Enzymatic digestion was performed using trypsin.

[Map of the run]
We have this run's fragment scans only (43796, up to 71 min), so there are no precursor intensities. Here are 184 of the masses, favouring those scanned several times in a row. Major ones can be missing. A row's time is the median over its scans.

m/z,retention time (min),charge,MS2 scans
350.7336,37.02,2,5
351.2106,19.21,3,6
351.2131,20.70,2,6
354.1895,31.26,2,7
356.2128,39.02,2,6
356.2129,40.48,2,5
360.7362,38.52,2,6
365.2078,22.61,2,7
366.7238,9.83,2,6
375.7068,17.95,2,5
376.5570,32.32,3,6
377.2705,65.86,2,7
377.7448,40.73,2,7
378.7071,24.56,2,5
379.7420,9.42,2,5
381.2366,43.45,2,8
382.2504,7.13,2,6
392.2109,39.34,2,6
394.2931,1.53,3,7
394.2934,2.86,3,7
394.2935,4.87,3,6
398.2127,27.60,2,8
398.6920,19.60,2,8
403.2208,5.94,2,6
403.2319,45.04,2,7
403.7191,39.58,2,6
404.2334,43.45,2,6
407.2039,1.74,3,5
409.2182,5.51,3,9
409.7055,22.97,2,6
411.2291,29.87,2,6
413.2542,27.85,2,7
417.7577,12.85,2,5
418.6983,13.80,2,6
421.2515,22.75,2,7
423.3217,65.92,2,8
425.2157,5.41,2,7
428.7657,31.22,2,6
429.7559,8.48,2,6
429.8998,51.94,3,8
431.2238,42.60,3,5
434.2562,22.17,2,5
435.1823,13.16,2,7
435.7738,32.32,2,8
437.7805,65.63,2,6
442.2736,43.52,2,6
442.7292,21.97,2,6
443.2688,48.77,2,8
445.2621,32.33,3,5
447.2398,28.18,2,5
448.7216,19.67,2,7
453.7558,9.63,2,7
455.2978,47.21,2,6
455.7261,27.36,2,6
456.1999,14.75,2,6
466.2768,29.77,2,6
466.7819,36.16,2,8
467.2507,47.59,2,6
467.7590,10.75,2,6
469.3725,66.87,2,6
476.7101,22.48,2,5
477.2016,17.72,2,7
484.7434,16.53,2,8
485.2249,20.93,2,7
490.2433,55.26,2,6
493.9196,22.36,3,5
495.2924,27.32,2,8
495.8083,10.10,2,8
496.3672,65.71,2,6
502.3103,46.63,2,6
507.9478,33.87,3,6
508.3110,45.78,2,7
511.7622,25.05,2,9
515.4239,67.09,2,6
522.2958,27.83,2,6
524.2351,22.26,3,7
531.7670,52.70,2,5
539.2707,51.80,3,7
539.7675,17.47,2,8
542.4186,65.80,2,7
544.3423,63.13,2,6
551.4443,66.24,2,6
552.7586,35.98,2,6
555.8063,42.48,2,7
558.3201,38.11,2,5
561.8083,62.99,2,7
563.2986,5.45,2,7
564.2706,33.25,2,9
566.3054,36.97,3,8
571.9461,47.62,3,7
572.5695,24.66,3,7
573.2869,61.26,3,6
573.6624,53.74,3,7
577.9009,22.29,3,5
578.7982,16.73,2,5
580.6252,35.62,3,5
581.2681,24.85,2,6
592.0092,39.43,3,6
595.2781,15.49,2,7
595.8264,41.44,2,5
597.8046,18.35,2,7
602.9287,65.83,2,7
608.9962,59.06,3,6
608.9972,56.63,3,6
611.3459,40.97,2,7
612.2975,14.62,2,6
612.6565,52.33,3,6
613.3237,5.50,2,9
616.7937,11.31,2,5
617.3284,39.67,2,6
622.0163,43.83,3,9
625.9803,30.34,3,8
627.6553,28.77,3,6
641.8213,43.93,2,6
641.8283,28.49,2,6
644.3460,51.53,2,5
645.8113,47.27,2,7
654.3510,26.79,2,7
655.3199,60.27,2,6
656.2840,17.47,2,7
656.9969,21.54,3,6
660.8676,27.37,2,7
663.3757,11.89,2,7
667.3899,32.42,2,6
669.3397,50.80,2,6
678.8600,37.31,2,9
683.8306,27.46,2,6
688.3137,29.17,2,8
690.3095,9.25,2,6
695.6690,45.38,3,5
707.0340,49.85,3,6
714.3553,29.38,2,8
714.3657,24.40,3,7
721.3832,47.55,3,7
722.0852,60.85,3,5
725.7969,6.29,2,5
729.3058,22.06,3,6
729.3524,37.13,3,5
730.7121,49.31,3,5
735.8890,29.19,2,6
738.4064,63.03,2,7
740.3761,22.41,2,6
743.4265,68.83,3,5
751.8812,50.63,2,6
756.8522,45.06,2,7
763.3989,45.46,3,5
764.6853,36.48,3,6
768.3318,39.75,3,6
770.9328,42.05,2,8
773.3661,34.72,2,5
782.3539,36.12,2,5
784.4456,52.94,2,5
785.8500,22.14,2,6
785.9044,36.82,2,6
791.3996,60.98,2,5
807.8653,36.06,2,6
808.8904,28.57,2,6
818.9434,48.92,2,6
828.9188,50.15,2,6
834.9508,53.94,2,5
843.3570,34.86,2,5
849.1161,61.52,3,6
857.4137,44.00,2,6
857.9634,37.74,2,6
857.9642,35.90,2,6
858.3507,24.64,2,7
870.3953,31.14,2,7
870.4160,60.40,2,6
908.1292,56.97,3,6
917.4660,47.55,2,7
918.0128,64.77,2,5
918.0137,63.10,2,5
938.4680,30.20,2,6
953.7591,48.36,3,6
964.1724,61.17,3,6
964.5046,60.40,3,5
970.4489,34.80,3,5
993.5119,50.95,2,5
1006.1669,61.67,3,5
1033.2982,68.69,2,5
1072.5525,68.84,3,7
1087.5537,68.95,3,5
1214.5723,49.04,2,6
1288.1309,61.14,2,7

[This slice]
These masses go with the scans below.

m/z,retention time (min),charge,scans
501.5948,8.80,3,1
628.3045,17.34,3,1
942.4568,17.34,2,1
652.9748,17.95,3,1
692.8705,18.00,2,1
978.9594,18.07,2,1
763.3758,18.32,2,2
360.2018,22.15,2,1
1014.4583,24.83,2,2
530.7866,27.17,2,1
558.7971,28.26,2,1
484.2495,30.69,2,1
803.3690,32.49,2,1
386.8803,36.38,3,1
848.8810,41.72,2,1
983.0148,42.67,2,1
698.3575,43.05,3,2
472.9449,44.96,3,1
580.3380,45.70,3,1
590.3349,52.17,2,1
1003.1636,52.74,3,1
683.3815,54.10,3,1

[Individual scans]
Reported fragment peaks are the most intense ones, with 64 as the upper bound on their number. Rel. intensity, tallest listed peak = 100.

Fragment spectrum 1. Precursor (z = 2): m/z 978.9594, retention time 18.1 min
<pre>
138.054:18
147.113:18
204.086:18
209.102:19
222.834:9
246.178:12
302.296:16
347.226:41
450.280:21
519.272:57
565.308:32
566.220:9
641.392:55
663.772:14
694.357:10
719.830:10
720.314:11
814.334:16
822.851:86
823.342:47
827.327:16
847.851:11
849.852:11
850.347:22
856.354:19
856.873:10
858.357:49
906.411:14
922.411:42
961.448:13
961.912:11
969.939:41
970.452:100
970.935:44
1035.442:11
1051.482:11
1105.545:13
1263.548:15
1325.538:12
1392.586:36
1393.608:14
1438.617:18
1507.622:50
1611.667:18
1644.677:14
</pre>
Fragment annotation: 147.113 y1 +K, 246.178 y2 +V, 347.226 y3 +T, 519.272 y5 +GD, 906.411 y8 +C(+57.02)NI, 1263.548 y11 +NNE, 1392.586 y12 +E, 1507.622 y13 +D, 1644.677 y14 +H, 822.851 y14++, 858.357 y15++ +A, 922.411 y16++ +K, 450.280 b4, 565.308 b5 +D, 694.357 b6 +E, 1051.482 b9 +NNE, 1325.538 b11 +C(+57.02)N, 1438.617 b12 +I, 719.830 b12++, 856.354 b15++ +GDT, 814.334 y14-NH3++, 849.852 y15-NH3++, 847.851 b15-NH3++, 969.939 p-H2O++, 970.452 p-NH3++, 209.102 int AH, 850.347 y15-NH3++ isotope
Candidate sequences:
1. LKAHDENNEC(+57.02)NIGDTVK: 99%

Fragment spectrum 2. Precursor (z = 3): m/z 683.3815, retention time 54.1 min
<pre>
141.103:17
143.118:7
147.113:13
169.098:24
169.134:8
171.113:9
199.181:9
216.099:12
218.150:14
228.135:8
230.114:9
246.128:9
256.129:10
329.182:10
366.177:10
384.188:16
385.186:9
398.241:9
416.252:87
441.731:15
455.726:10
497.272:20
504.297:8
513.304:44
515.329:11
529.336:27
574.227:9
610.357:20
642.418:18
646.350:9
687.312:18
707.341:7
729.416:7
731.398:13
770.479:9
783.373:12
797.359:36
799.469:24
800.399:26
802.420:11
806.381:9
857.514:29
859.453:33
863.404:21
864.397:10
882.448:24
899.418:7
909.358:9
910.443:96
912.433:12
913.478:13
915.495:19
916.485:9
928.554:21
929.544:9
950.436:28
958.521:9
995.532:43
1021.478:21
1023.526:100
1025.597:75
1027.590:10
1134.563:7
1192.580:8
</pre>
Fragment annotation: 147.113 y1 +K, 218.150 y2 +A, 416.252 y4 +PT, 529.336 y5 +I, 642.418 y6 +I, 770.479 y7 +Q, 857.514 y8 +S, 928.554 y9 +A, 1025.597 y10 +P, 513.304 y10++, 797.359 b7, 910.443 b8 +L, 455.726 b8++, 1023.526 b9 +L, 398.241 y4-H2O, 504.297 y10-H2O++, 882.448 a8, 995.532 a9, 141.103 int PA-CO, 169.098 int PA, 216.099 int SQ, 256.129 int PAS, 329.182 int SQI, 384.188 int PASQ, 497.272 int PASQI, 610.357 int PASQII
Candidate sequences:
1. DTGRYGFLLPASQIIPTAK: 90%

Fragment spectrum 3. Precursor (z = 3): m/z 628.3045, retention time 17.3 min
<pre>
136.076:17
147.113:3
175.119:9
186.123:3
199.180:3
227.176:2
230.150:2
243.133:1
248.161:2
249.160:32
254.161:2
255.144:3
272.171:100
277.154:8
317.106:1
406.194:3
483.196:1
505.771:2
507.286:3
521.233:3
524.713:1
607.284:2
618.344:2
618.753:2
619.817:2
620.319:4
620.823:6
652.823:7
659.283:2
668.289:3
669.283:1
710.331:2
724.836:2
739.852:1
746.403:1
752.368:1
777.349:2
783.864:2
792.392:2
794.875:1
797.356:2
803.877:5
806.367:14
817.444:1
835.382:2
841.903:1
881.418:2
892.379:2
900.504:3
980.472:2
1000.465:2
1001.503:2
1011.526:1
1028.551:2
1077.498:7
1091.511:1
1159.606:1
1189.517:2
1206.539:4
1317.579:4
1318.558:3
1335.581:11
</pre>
Fragment annotation: 175.119 y1 +R, 272.171 y2 +P, 607.284 y5 +GYD, 792.392 y7 +GK, 803.877 y14++, 277.154 b2 +YI, 406.194 b3 +E, 835.382 b7, 1091.511 b9 +QQ, 806.367 b14++, 254.161 y2-H2O, 255.144 y2-NH3, 794.875 y14-H2O++, 739.852 b13-H2O++, 797.356 b14-H2O++, 249.160 a2, 186.123 int GK, 243.133 int IE, 136.076 imm Y
Candidate sequences:
1. YIEEGKDQQGKGYDPR: 90%

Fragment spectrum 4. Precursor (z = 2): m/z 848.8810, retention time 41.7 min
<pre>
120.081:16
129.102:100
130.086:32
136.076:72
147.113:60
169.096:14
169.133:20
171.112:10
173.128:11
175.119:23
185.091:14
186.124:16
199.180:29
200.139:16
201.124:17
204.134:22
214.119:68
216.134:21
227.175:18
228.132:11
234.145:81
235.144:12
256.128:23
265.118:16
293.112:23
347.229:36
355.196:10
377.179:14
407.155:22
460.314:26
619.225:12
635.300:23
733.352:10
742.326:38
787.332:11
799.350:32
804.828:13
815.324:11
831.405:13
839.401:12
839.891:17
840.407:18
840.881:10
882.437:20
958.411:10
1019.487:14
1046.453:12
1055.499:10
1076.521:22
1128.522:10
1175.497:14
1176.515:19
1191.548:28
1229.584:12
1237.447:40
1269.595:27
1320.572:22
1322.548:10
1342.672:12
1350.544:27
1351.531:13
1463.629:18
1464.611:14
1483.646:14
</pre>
Fragment annotation: none
Candidate sequences: no reliable match

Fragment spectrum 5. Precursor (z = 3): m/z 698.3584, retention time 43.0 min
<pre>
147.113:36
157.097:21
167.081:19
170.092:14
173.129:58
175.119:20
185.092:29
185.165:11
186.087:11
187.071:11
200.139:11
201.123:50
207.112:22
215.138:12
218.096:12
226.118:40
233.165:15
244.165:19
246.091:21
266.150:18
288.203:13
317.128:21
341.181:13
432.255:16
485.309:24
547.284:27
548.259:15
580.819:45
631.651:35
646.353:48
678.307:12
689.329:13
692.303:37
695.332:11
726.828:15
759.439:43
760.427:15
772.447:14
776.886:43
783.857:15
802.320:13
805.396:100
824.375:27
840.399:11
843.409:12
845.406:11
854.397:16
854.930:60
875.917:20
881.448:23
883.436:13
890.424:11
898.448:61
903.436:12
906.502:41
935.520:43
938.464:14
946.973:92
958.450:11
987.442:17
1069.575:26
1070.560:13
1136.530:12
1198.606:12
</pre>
Fragment annotation: 147.113 y1 +K, 432.255 y3 +RE, 547.284 y4 +D, 646.353 y5 +V, 759.439 y6 +I, 906.502 y7 +F, 1069.575 y8 +Y, 1198.606 y9 +E, 776.886 y12++ +PEQ, 805.396 y13++ +G, 854.930 y14++ +V, 898.448 y15++ +S, 946.973 y16++ +P, 631.651 y16+++, 201.123 b2 +VT, 938.464 y16-NH3++, 173.129 a2, 157.097 int VG, 167.081 int PS-H2O, 185.092 int PS, 341.181 int PSVG
Candidate sequences:
1. VTPSVGPEQEYFIVDREK: 99%

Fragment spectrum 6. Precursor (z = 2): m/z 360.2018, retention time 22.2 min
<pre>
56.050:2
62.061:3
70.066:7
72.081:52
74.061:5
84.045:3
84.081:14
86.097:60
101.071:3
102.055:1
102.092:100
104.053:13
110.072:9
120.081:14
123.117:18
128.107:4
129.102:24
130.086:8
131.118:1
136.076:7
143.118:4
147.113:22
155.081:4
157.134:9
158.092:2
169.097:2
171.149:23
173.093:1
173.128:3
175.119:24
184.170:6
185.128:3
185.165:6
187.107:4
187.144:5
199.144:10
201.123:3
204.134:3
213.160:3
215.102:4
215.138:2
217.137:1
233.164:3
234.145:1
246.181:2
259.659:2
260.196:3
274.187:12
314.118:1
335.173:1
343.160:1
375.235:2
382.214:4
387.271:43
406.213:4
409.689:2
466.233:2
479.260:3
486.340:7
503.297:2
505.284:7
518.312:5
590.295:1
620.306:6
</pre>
Fragment annotation: none
Candidate sequences: none found

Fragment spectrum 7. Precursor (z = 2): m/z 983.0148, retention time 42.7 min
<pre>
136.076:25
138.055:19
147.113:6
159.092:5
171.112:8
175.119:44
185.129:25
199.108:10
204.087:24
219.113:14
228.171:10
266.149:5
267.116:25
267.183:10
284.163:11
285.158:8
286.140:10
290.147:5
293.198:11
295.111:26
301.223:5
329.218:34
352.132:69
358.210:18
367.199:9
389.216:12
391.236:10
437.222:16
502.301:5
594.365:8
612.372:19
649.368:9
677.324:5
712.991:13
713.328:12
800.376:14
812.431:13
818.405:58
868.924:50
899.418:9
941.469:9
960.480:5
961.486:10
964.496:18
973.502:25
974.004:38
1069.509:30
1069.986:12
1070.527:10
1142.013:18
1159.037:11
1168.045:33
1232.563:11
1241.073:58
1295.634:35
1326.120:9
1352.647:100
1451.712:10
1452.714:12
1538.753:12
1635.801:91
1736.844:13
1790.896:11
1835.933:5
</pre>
Fragment annotation: 175.119 y1 +R, 290.147 y2 +D, 389.216 y3 +V, 502.301 y4 +I, 649.368 y5 +F, 812.431 y6 +Y, 941.469 y7 +E, 1295.634 y10 +PEQ, 1352.647 y11 +G, 1451.712 y12 +V, 1538.753 y13 +S, 1635.801 y14 +P, 818.405 y14++, 1736.844 y15 +T, 868.924 y15++, 1835.933 y16 +V, 228.171 b2 +KV, 329.218 b3 +T, 612.372 b6 +PSV, 594.365 b6-H2O, 301.223 a3, 973.502 p-H2O++, 974.004 p-NH3++, 171.112 int TP-CO, 199.108 int TP, 266.149 int PSV-H2O, 284.163 int PSV, 286.140 int TPS, 136.076 imm Y, 1452.714 y12 isotope
Candidate sequences:
1. KVTPSVGPEQEYFIVDR at M+1: 99%

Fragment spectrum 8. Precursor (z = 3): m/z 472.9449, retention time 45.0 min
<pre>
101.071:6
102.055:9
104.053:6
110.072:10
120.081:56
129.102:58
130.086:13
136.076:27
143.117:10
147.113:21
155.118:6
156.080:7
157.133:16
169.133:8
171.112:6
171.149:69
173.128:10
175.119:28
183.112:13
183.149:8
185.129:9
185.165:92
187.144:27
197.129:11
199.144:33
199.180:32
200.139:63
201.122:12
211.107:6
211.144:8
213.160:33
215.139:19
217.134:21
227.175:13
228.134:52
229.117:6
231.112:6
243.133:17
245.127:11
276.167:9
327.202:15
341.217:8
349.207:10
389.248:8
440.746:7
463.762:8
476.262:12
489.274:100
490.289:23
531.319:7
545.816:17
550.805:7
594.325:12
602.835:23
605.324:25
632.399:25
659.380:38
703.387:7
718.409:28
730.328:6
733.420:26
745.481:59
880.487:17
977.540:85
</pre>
Fragment annotation: 175.119 y1 +R, 605.324 y5, 733.420 y6 +K, 880.487 y7 +F, 440.746 y7++, 977.540 y8 +P, 489.274 y8++, 545.816 y9++ +L, 602.835 y10++ +N, 659.380 y11++ +L, 213.160 b2 +VL, 327.202 b3 +N, 245.127 y2-NH3, 594.325 y10-NH3++, 185.165 a2, 173.128 int IS-CO, 183.112 int IS-H2O, 183.149 int LP-CO, 187.144 int TI-CO, 197.129 int TI-H2O, 200.139 int LN-CO, 201.122 int IS, 211.144 int LP, 215.139 int TI, 228.134 int LN, 341.217 int LNL, 120.081 imm F
Candidate sequences:
1. VLNLPFKD(+14.02)TISR: 50%
2. VLNLPFKDTISR(+14.02): 20%
3. another sequence or form: 30%
Localization is not certain.

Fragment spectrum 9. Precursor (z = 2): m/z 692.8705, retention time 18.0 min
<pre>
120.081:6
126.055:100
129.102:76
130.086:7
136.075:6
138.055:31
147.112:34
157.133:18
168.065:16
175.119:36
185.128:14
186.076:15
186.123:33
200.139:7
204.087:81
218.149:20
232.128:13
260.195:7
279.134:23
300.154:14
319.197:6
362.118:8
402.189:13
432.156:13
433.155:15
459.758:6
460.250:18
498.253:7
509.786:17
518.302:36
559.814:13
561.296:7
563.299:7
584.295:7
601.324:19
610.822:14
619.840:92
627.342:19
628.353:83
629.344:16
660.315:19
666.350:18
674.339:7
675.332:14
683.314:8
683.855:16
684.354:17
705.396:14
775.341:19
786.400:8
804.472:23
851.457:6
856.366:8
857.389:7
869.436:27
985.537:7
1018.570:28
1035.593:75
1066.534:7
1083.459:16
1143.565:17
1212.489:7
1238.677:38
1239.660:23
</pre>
Fragment annotation: 147.112 y1 +K, 218.149 y2 +A, 319.197 y3 +T, 601.324 y7, 627.342 y13++, 402.189 b3 +MNR, 498.253 b10++, 1066.534 b11 +A, 584.295 b12++ +T, 129.102 y1-H2O, 130.086 y1-NH3, 200.139 y2-H2O, 610.822 b13-H2O++, 683.855 p-H2O++, 684.354 p-NH3++
Candidate sequences:
1. MNRPITAGPGATAK: 90%

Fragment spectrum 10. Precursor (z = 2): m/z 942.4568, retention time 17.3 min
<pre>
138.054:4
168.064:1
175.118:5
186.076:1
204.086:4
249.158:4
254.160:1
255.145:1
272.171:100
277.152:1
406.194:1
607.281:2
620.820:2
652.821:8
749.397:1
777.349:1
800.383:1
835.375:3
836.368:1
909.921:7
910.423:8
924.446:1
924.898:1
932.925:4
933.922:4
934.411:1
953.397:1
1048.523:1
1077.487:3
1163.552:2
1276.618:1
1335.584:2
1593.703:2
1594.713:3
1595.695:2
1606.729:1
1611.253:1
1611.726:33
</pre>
Fragment annotation: 175.118 y1 +R, 272.171 y2 +P, 607.281 y5 +GYD, 1048.523 y9, 1163.552 y10 +D, 1606.729 y14, 277.152 b2 +YI, 406.194 b3 +E, 835.375 b7, 1276.618 b11, 1611.726 b14 +GYD, 254.160 y2-H2O, 255.145 y2-NH3, 1593.703 b14-H2O, 1594.713 b14-NH3, 249.158 a2
Candidate sequences:
1. YIEEGKDQQGKGYDPR at M+1: 85%
2. another sequence or form: 15%

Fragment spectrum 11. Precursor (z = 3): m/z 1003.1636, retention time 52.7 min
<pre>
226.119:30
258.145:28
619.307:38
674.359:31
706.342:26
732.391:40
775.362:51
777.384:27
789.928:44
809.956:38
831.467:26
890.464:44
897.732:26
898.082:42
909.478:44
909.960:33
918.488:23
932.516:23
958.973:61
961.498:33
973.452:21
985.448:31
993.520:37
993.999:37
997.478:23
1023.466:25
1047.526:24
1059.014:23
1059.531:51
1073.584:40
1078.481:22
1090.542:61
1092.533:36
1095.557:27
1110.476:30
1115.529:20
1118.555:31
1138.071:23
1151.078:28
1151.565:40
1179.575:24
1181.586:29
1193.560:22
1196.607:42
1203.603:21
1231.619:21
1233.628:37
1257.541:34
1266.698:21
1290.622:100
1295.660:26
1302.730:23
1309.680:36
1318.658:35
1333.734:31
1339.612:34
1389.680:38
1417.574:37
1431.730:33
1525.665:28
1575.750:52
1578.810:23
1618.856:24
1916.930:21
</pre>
Fragment annotation: 619.307 y5, 732.391 y6 +I, 831.467 y7 +V, 932.516 y8 +T, 1118.555 y10 +DA, 1290.622 y12 +GD, 1389.680 y13 +V, 1575.750 y15 +GE, 1916.930 y18 +PML, 958.973 y18++, 1059.014 y20++ +AE, 1115.529 y21++ +I, 1151.078 y22++ +A, 706.342 b6, 777.384 b7 +A, 890.464 b8 +I, 961.498 b9 +A, 1090.542 b10 +E, 1318.658 b12 +PM, 1431.730 b13 +L, 226.119 b2-H2O, 258.145 int SVA
Candidate sequences:
1. DKFESVAIAEPMLGEVGDDATVINDDKK at M+1: 99%

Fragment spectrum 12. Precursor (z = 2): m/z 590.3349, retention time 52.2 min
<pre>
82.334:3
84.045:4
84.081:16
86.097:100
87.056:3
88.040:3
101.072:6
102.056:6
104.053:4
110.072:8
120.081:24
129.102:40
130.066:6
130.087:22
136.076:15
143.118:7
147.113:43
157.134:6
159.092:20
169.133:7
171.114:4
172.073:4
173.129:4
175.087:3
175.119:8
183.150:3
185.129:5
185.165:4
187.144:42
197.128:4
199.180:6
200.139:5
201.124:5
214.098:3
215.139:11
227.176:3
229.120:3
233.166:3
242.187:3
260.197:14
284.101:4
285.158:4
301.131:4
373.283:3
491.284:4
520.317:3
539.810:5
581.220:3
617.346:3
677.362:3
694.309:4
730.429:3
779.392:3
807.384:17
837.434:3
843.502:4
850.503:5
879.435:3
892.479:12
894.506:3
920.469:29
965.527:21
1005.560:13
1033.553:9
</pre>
Fragment annotation: 147.113 y1 +K, 260.197 y2 +I, 373.283 y3 +L, 850.503 y7, 965.527 y8 +D, 539.810 y9++ +L, 215.139 b2 +TL, 581.220 b5 +DND(+21.98), 694.309 b6 +I, 807.384 b7 +L, 920.469 b8 +L, 1033.553 b9 +I, 129.102 y1-H2O, 130.087 y1-NH3, 242.187 y2-H2O, 197.128 b2-H2O, 187.144 a2, 779.392 a7, 892.479 a8, 1005.560 a9, 199.180 int IL-CO, 201.124 int LD-CO, 227.176 int IL, 229.120 int LD, 84.081 imm K-NH3, 86.097 imm L/I, 87.056 imm N, 88.040 imm D
Candidate sequences:
1. TLDNDILLIK plus a sodium ion in place of a proton (+21.982 Da), site not determined: 90%

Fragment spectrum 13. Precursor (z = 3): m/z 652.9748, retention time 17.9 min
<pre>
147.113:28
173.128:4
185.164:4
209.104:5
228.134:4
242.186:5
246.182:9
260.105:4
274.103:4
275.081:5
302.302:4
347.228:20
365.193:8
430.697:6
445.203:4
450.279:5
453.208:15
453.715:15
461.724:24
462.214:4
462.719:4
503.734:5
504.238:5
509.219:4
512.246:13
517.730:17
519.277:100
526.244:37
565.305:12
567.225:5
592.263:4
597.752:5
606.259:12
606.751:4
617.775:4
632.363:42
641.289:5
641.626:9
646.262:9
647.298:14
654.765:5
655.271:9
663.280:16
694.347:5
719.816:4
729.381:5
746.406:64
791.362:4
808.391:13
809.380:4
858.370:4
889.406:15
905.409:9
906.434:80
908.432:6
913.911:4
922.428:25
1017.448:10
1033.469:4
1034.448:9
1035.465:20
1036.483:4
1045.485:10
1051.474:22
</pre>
Same neutral mass as scan 1, in a different charge state and at about the same time. Shared peaks include scan 1's b6, b9, b12++, y1, y2, y3, y5 and y15++.
Fragment annotation: 147.113 y1 +K, 246.182 y2 +V, 347.228 y3 +T, 519.277 y5 +GD, 632.363 y6 +I, 746.406 y7 +N, 906.434 y8 +C(+57.02), 453.715 y8++, 1035.465 y9 +E, 858.370 y15++, 242.186 b2 +LK, 450.279 b4 +AH, 565.305 b5 +D, 694.347 b6 +E, 808.391 b7 +N, 922.428 b8 +N, 461.724 b8++, 1051.474 b9 +E, 526.244 b9++, 606.259 b10++ +C(+57.02), 663.280 b11++ +N, 719.816 b12++ +I, 729.381 y7-NH3, 365.193 y7-NH3++, 889.406 y8-NH3, 445.203 y8-NH3++, 1017.448 y9-H2O, 913.911 y16-NH3++, 791.362 b7-NH3, 905.409 b8-NH3, 453.208 b8-NH3++, 1033.469 b9-H2O, 1034.448 b9-NH3, 517.730 b9-NH3++, 597.752 b10-NH3++, 654.765 b11-NH3++, 647.298 p-NH3+++, 209.104 int AH, 228.134 int NI, 274.103 int GDT, 275.081 int C(+57.02)N
Candidate sequences:
1. LKAHDENNEC(+57.02)NIGDTVK: 99%

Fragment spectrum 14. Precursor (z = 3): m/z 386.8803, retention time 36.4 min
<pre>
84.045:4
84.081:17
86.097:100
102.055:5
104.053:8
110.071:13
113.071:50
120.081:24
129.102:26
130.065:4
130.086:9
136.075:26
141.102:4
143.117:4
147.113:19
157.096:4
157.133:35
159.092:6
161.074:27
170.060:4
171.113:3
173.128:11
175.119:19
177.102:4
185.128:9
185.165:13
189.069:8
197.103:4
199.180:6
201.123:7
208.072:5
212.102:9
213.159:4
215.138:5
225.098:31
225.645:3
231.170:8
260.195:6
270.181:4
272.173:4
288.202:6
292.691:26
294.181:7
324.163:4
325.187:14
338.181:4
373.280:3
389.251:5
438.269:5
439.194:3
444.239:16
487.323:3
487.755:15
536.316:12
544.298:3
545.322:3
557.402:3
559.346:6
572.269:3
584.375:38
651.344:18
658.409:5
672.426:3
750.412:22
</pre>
Fragment annotation: 175.119 y1 +R, 288.202 y2 +L, 389.251 y3 +T, 536.316 y4 +F, 651.344 y5 +D, 750.412 y6 +V, 444.239 y7++ +H, 487.755 y8++ +S, 544.298 y9++ +L, 185.128 b2 +AL, 157.133 a2, 324.163 int SHV, 338.181 int LSH, 439.194 int SHVD, 86.097 imm L/I, 110.071 imm H, 120.081 imm F
Candidate sequences:
1. ALSHVDFTLR: 99%

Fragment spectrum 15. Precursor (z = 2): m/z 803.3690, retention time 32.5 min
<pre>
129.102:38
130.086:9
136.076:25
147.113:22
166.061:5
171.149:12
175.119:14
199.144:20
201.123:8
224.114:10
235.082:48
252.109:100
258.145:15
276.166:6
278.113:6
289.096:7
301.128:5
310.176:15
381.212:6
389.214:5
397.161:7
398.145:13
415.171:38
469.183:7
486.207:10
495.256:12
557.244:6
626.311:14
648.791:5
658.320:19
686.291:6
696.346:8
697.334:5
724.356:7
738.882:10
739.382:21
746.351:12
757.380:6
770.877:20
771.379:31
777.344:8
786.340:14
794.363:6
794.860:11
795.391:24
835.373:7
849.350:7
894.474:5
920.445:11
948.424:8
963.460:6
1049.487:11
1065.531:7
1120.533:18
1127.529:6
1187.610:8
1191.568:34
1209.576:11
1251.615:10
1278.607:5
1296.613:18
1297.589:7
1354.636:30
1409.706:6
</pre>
Fragment annotation: 147.113 y1 +K, 310.176 y2 +Y, 381.212 y3 +A, 495.256 y4 +N, 658.320 y5 +Y, 757.380 y6 +V, 920.445 y7 +Y, 1049.487 y8 +E, 1120.533 y9 +A, 1191.568 y10 +A, 1354.636 y11 +Y, 746.351 y12++ +H, 252.109 b2 +NH, 415.171 b3 +Y, 486.207 b4 +A, 557.244 b5 +A, 686.291 b6 +E, 849.350 b7 +Y, 948.424 b8 +V, 648.791 b11++ +YNA, 129.102 y1-H2O, 130.086 y1-NH3, 235.082 b2-NH3, 397.161 b3-H2O, 398.145 b3-NH3, 469.183 b4-NH3, 224.114 a2, 794.363 p-H2O++, 794.860 p-NH3++, 278.113 int YN, 301.128 int HY, 136.076 imm Y
Candidate sequences:
1. NHYAAEYVYNAYK: 99%

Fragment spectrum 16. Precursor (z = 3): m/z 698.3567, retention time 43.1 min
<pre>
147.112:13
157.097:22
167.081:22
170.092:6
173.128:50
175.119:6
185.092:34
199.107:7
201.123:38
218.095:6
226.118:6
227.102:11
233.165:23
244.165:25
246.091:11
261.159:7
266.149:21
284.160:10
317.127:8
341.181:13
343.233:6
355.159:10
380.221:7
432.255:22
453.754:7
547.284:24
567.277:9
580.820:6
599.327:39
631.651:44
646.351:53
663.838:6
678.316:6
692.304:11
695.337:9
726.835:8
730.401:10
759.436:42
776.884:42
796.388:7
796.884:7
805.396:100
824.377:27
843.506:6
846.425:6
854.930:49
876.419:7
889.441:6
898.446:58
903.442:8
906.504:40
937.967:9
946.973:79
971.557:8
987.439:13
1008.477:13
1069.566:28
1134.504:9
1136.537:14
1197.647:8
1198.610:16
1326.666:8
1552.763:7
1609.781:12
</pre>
The same precursor as scan 5 and at about the same time. The peaks in common include that scan's y8, y9, y12++, y13++, y14++, y15++, y16++ and y16+++.
Fragment annotation: 147.112 y1 +K, 432.255 y3 +RE, 547.284 y4 +D, 646.351 y5 +V, 759.436 y6 +I, 380.221 y6++, 906.504 y7 +F, 453.754 y7++, 1069.566 y8 +Y, 1198.610 y9 +E, 1326.666 y10 +Q, 663.838 y10++, 1552.763 y12 +PE, 776.884 y12++, 1609.781 y13 +G, 805.396 y13++, 854.930 y14++ +V, 898.446 y15++ +S, 946.973 y16++ +P, 631.651 y16+++, 201.123 b2 +VT, 796.388 y13-H2O++, 796.884 y13-NH3++, 889.441 y15-H2O++, 937.967 y16-H2O++, 173.128 a2, 157.097 int VG, 167.081 int PS-H2O, 185.092 int PS, 199.107 int TP, 227.102 int PE, 233.165 int FI-CO, 261.159 int FI, 266.149 int PSV-H2O, 284.160 int PSV, 341.181 int PSVG, 355.159 int PEQ, 567.277 int PSVGPE
Candidate sequences:
1. VTPSVGPEQEYFIVDREK: 99%

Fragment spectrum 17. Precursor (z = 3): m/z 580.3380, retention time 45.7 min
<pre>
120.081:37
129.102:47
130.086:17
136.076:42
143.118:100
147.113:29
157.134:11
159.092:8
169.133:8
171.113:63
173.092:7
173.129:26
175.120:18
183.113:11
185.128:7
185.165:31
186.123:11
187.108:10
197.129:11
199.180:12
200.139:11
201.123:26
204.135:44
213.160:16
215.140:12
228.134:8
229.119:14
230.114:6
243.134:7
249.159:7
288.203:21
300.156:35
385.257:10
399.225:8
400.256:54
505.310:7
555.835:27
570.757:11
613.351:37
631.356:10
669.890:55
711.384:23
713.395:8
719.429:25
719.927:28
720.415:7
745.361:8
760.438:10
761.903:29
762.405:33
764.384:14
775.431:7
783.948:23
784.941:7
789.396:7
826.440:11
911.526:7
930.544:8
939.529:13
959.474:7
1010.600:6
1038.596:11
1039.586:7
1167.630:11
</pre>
Fragment annotation: 147.113 y1 +K, 204.135 y2 +G, 400.256 y4 +PV, 505.310 y10++, 555.835 y11++ +T, 613.351 y12++ +D, 669.890 y13++ +L, 719.429 y14++ +V, 783.948 y15++ +E, 171.113 b2 +GL, 300.156 b3 +E, 399.225 b4 +V, 129.102 y1-H2O, 130.086 y1-NH3, 186.123 y2-H2O, 187.108 y2-NH3, 775.431 y15-NH3++, 143.118 a2, 169.133 int VP-CO, 173.129 int IS-CO, 183.113 int IS-H2O, 185.165 int VL-CO, 197.129 int VP, 201.123 int IS, 213.160 int VL, 215.140 int LE-CO, 229.119 int EV, 243.134 int LE, 719.927 y14++ isotope
Candidate sequences:
1. GLEVLDTGRPISVPVGK at M+2: 99%

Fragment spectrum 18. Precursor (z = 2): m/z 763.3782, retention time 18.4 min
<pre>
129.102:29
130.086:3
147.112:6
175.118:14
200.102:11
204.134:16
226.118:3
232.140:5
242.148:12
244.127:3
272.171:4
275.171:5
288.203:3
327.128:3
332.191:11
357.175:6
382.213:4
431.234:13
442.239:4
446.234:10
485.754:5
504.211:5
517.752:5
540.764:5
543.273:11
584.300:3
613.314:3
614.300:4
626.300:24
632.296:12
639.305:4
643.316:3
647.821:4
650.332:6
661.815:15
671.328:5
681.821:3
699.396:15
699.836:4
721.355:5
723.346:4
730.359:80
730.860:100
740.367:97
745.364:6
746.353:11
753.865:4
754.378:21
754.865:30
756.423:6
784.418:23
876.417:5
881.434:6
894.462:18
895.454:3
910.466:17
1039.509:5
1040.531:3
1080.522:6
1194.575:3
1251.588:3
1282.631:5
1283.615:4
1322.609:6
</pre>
Fragment annotation: 147.112 y1 +K, 204.134 y2 +G, 275.171 y3 +A, 332.191 y4 +G, 446.234 y5 +N, 632.296 y7 +GE, 876.417 y9 +LM, 442.239 b4, 650.332 b6 +HA, 382.213 b7++ +L, 894.462 b8 +M, 1080.522 b10 +GE, 540.764 b10++, 1194.575 b11 +N, 1251.588 b12 +G, 626.300 b12++, 1322.609 b13 +A, 661.815 b13++, 129.102 y1-H2O, 130.086 y1-NH3, 681.821 b14-NH3++, 754.378 p-H2O++, 754.865 p-NH3++
Candidate sequences:
1. RGEVHALMGENGAGK: 99%

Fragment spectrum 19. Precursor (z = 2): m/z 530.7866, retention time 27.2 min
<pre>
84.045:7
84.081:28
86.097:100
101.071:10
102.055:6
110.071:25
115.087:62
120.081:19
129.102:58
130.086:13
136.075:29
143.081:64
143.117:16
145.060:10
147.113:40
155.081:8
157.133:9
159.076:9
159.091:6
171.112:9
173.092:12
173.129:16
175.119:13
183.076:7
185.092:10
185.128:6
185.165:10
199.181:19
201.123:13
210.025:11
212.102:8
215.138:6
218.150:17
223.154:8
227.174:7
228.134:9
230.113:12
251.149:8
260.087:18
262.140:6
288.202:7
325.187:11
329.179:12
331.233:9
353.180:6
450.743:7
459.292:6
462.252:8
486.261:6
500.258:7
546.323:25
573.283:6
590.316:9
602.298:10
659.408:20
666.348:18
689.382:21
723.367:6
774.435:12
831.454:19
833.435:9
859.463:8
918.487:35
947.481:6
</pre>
Fragment annotation: 147.113 y1 +K, 218.150 y2 +A, 331.233 y3 +I, 459.292 y4 +Q, 546.323 y5 +S, 659.408 y6 +L, 774.435 y7 +D, 831.454 y8 +G, 918.487 y9 +S, 143.081 b2 +AA, 230.113 b3 +S, 129.102 y1-H2O, 130.086 y1-NH3, 201.123 y2-NH3, 450.743 y9-H2O++, 486.261 y10-H2O++, 212.102 b3-H2O, 115.087 a2, 145.060 int SG, 157.133 int IA-CO, 159.076 int AS, 185.128 int IA, 260.087 int SGD, 329.179 int LSQ, 84.045 imm Q-NH3, 84.081 imm K-NH3, 86.097 imm L/I, 101.071 imm Q
Candidate sequences:
1. AASGDLSQIAK: 99%

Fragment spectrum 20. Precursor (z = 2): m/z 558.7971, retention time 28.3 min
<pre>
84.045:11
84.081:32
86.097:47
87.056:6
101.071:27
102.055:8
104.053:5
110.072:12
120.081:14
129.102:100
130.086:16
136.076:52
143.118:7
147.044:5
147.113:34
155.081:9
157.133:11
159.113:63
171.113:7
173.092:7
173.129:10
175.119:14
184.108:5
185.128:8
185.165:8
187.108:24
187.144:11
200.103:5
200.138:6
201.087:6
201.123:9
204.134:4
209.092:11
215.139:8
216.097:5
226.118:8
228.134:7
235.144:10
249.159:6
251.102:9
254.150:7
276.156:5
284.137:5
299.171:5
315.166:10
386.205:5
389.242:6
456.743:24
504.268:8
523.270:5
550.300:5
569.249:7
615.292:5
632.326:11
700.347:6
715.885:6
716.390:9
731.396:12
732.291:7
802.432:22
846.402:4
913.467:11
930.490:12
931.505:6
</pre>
Fragment annotation: 147.113 y1 +K, 276.156 y2 +E, 389.242 y3 +L, 504.268 y4 +D, 632.326 y5 +Q, 731.396 y6 +V, 802.432 y7 +A, 930.490 y8 +Q, 187.108 b2 +SV, 315.166 b3 +Q, 386.205 b4 +A, 129.102 y1-H2O, 130.086 y1-NH3, 615.292 y5-NH3, 913.467 y8-NH3, 456.743 y8-H2O++, 159.113 a2, 299.171 int VQA, 84.045 imm E-H2O, 84.081 imm K-NH3, 86.097 imm L/I, 101.071 imm Q, 102.055 imm E
Candidate sequences:
1. SVQAVQDLEK: 99%

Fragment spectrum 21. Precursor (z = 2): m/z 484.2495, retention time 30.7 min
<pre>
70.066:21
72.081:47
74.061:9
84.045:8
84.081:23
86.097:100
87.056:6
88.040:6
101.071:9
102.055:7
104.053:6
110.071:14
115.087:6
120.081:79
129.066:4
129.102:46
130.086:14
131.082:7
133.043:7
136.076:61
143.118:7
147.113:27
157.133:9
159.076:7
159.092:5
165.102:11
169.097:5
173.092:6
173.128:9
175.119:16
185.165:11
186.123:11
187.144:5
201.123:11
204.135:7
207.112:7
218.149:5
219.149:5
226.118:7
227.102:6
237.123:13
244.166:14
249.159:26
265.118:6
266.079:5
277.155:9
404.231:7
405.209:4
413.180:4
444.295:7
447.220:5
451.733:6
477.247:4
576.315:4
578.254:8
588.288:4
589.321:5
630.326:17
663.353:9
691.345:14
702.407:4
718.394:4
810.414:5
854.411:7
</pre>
Fragment annotation: 147.113 y1 +K, 204.135 y2 +G, 447.220 y4 +NE, 691.345 y6 +IM, 854.411 y7 +Y, 277.155 b2 +IY, 129.102 y1-H2O, 130.086 y1-NH3, 186.123 y2-H2O, 249.159 a2, 84.045 imm E-H2O, 84.081 imm K-NH3, 86.097 imm L/I, 87.056 imm N, 102.055 imm E, 104.053 imm M, 136.076 imm Y
Candidate sequences:
1. IYIMNEGK: 99%

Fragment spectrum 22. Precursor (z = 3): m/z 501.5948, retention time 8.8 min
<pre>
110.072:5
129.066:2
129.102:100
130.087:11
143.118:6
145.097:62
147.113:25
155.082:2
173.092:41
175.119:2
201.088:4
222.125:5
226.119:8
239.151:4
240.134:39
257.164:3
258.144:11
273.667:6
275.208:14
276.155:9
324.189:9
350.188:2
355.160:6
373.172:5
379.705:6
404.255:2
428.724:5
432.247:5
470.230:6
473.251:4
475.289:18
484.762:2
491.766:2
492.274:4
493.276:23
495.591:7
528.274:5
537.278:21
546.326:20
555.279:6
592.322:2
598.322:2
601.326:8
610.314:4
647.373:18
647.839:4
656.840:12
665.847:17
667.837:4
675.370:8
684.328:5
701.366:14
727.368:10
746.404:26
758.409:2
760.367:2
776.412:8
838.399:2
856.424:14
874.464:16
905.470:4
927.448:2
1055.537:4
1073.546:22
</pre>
Fragment annotation: 147.113 y1 +K, 275.208 y2 +K, 404.255 y3 +E, 475.289 y4 +A, 546.326 y5 +A, 273.667 y5++, 647.373 y6 +T, 324.189 y6++, 776.412 y7 +E, 1073.546 y10 +PAE, 537.278 y10++, 601.326 y11++ +K, 665.847 y12++ +E, 701.366 y13++ +A, 173.092 b2 +TA, 598.322 b6, 727.368 b7 +E, 129.102 y1-H2O, 130.087 y1-NH3, 758.409 y7-H2O, 379.705 y7-H2O++, 1055.537 y10-H2O, 528.274 y10-H2O++, 592.322 y11-H2O++, 656.840 y12-H2O++, 155.082 b2-H2O, 838.399 b8-H2O, 470.230 b9-H2O++, 145.097 a2, 495.591 p-H2O+++, 201.088 int AE, 240.134 int EK-H2O, 258.144 int EK, 373.172 int ETAA
Candidate sequences:
1. TAEKPAEETAAEKK: 99%

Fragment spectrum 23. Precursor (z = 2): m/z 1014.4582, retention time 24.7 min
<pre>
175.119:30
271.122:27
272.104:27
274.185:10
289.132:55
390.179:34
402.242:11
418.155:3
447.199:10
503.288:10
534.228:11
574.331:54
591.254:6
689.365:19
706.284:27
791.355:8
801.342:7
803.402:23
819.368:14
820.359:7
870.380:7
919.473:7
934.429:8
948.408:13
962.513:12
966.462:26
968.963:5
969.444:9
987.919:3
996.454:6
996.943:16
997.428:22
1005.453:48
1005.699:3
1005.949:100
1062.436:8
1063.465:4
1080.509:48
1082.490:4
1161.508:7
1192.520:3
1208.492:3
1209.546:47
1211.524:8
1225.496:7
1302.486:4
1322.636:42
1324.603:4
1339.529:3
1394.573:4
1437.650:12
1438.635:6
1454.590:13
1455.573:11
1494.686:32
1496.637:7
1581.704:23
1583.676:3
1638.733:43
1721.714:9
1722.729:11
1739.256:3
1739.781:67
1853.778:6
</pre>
Fragment annotation: 175.119 y1 +R, 274.185 y2 +V, 402.242 y3 +Q, 503.288 y4 +T, 574.331 y5 +A, 689.365 y6 +D, 803.402 y7 +N, 966.462 y8 +Y, 1080.509 y9 +N, 1209.546 y10 +E, 1322.636 y11 +I, 1437.650 y12 +D, 1494.686 y13 +G, 1581.704 y14 +S, 791.355 y14++, 1638.733 y15 +G, 1739.781 y16 +T, 870.380 y16++, 934.429 y17++ +K, 289.132 b2 +C(+57.02)K, 390.179 b3 +T, 447.199 b4 +G, 534.228 b5 +S, 591.254 b6 +G, 706.284 b7 +D, 819.368 b8 +I, 948.408 b9 +E, 1062.436 b10 +N, 1225.496 b11 +Y, 1454.590 b13 +ND, 1853.778 b17, 1063.465 y9-NH3, 1192.520 y10-NH3, 1722.729 y16-NH3, 271.122 b2-H2O, 272.104 b2-NH3, 801.342 b8-H2O, 1208.492 b11-NH3, 1005.453 p-H2O++, 1005.949 p-NH3++
Candidate sequences:
1. C(+57.02)KTGSGDIENYNDATQVR: 99%

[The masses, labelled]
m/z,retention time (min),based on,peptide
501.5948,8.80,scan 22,TAEKPAEETAAEKK
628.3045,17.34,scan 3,YIEEGKDQQGKGYDPR
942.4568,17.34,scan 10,YIEEGKDQQGKGYDPR at M+1
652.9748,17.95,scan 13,LKAHDENNEC(+57.02)NIGDTVK
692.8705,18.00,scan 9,MNRPITAGPGATAK
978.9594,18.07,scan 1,LKAHDENNEC(+57.02)NIGDTVK
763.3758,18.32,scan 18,RGEVHALMGENGAGK
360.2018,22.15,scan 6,unlabelled
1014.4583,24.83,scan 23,C(+57.02)KTGSGDIENYNDATQVR
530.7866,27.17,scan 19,AASGDLSQIAK
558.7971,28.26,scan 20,SVQAVQDLEK
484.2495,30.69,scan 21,IYIMNEGK
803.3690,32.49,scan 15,NHYAAEYVYNAYK
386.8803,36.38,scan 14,ALSHVDFTLR
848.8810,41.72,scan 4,unlabelled
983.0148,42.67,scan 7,KVTPSVGPEQEYFIVDR at M+1
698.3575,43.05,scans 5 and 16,VTPSVGPEQEYFIVDREK
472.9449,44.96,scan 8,VLNLPFKD(+14.02)TISR (only a guess)
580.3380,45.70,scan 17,GLEVLDTGRPISVPVGK at M+2
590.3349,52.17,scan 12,TLDNDILLIK with a sodium ion in place of a proton (+21.982 Da); the site is not settled
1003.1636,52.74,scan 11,DKFESVAIAEPMLGEVGDDATVINDDKK at M+1
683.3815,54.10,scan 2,DTGRYGFLLPASQIIPTAK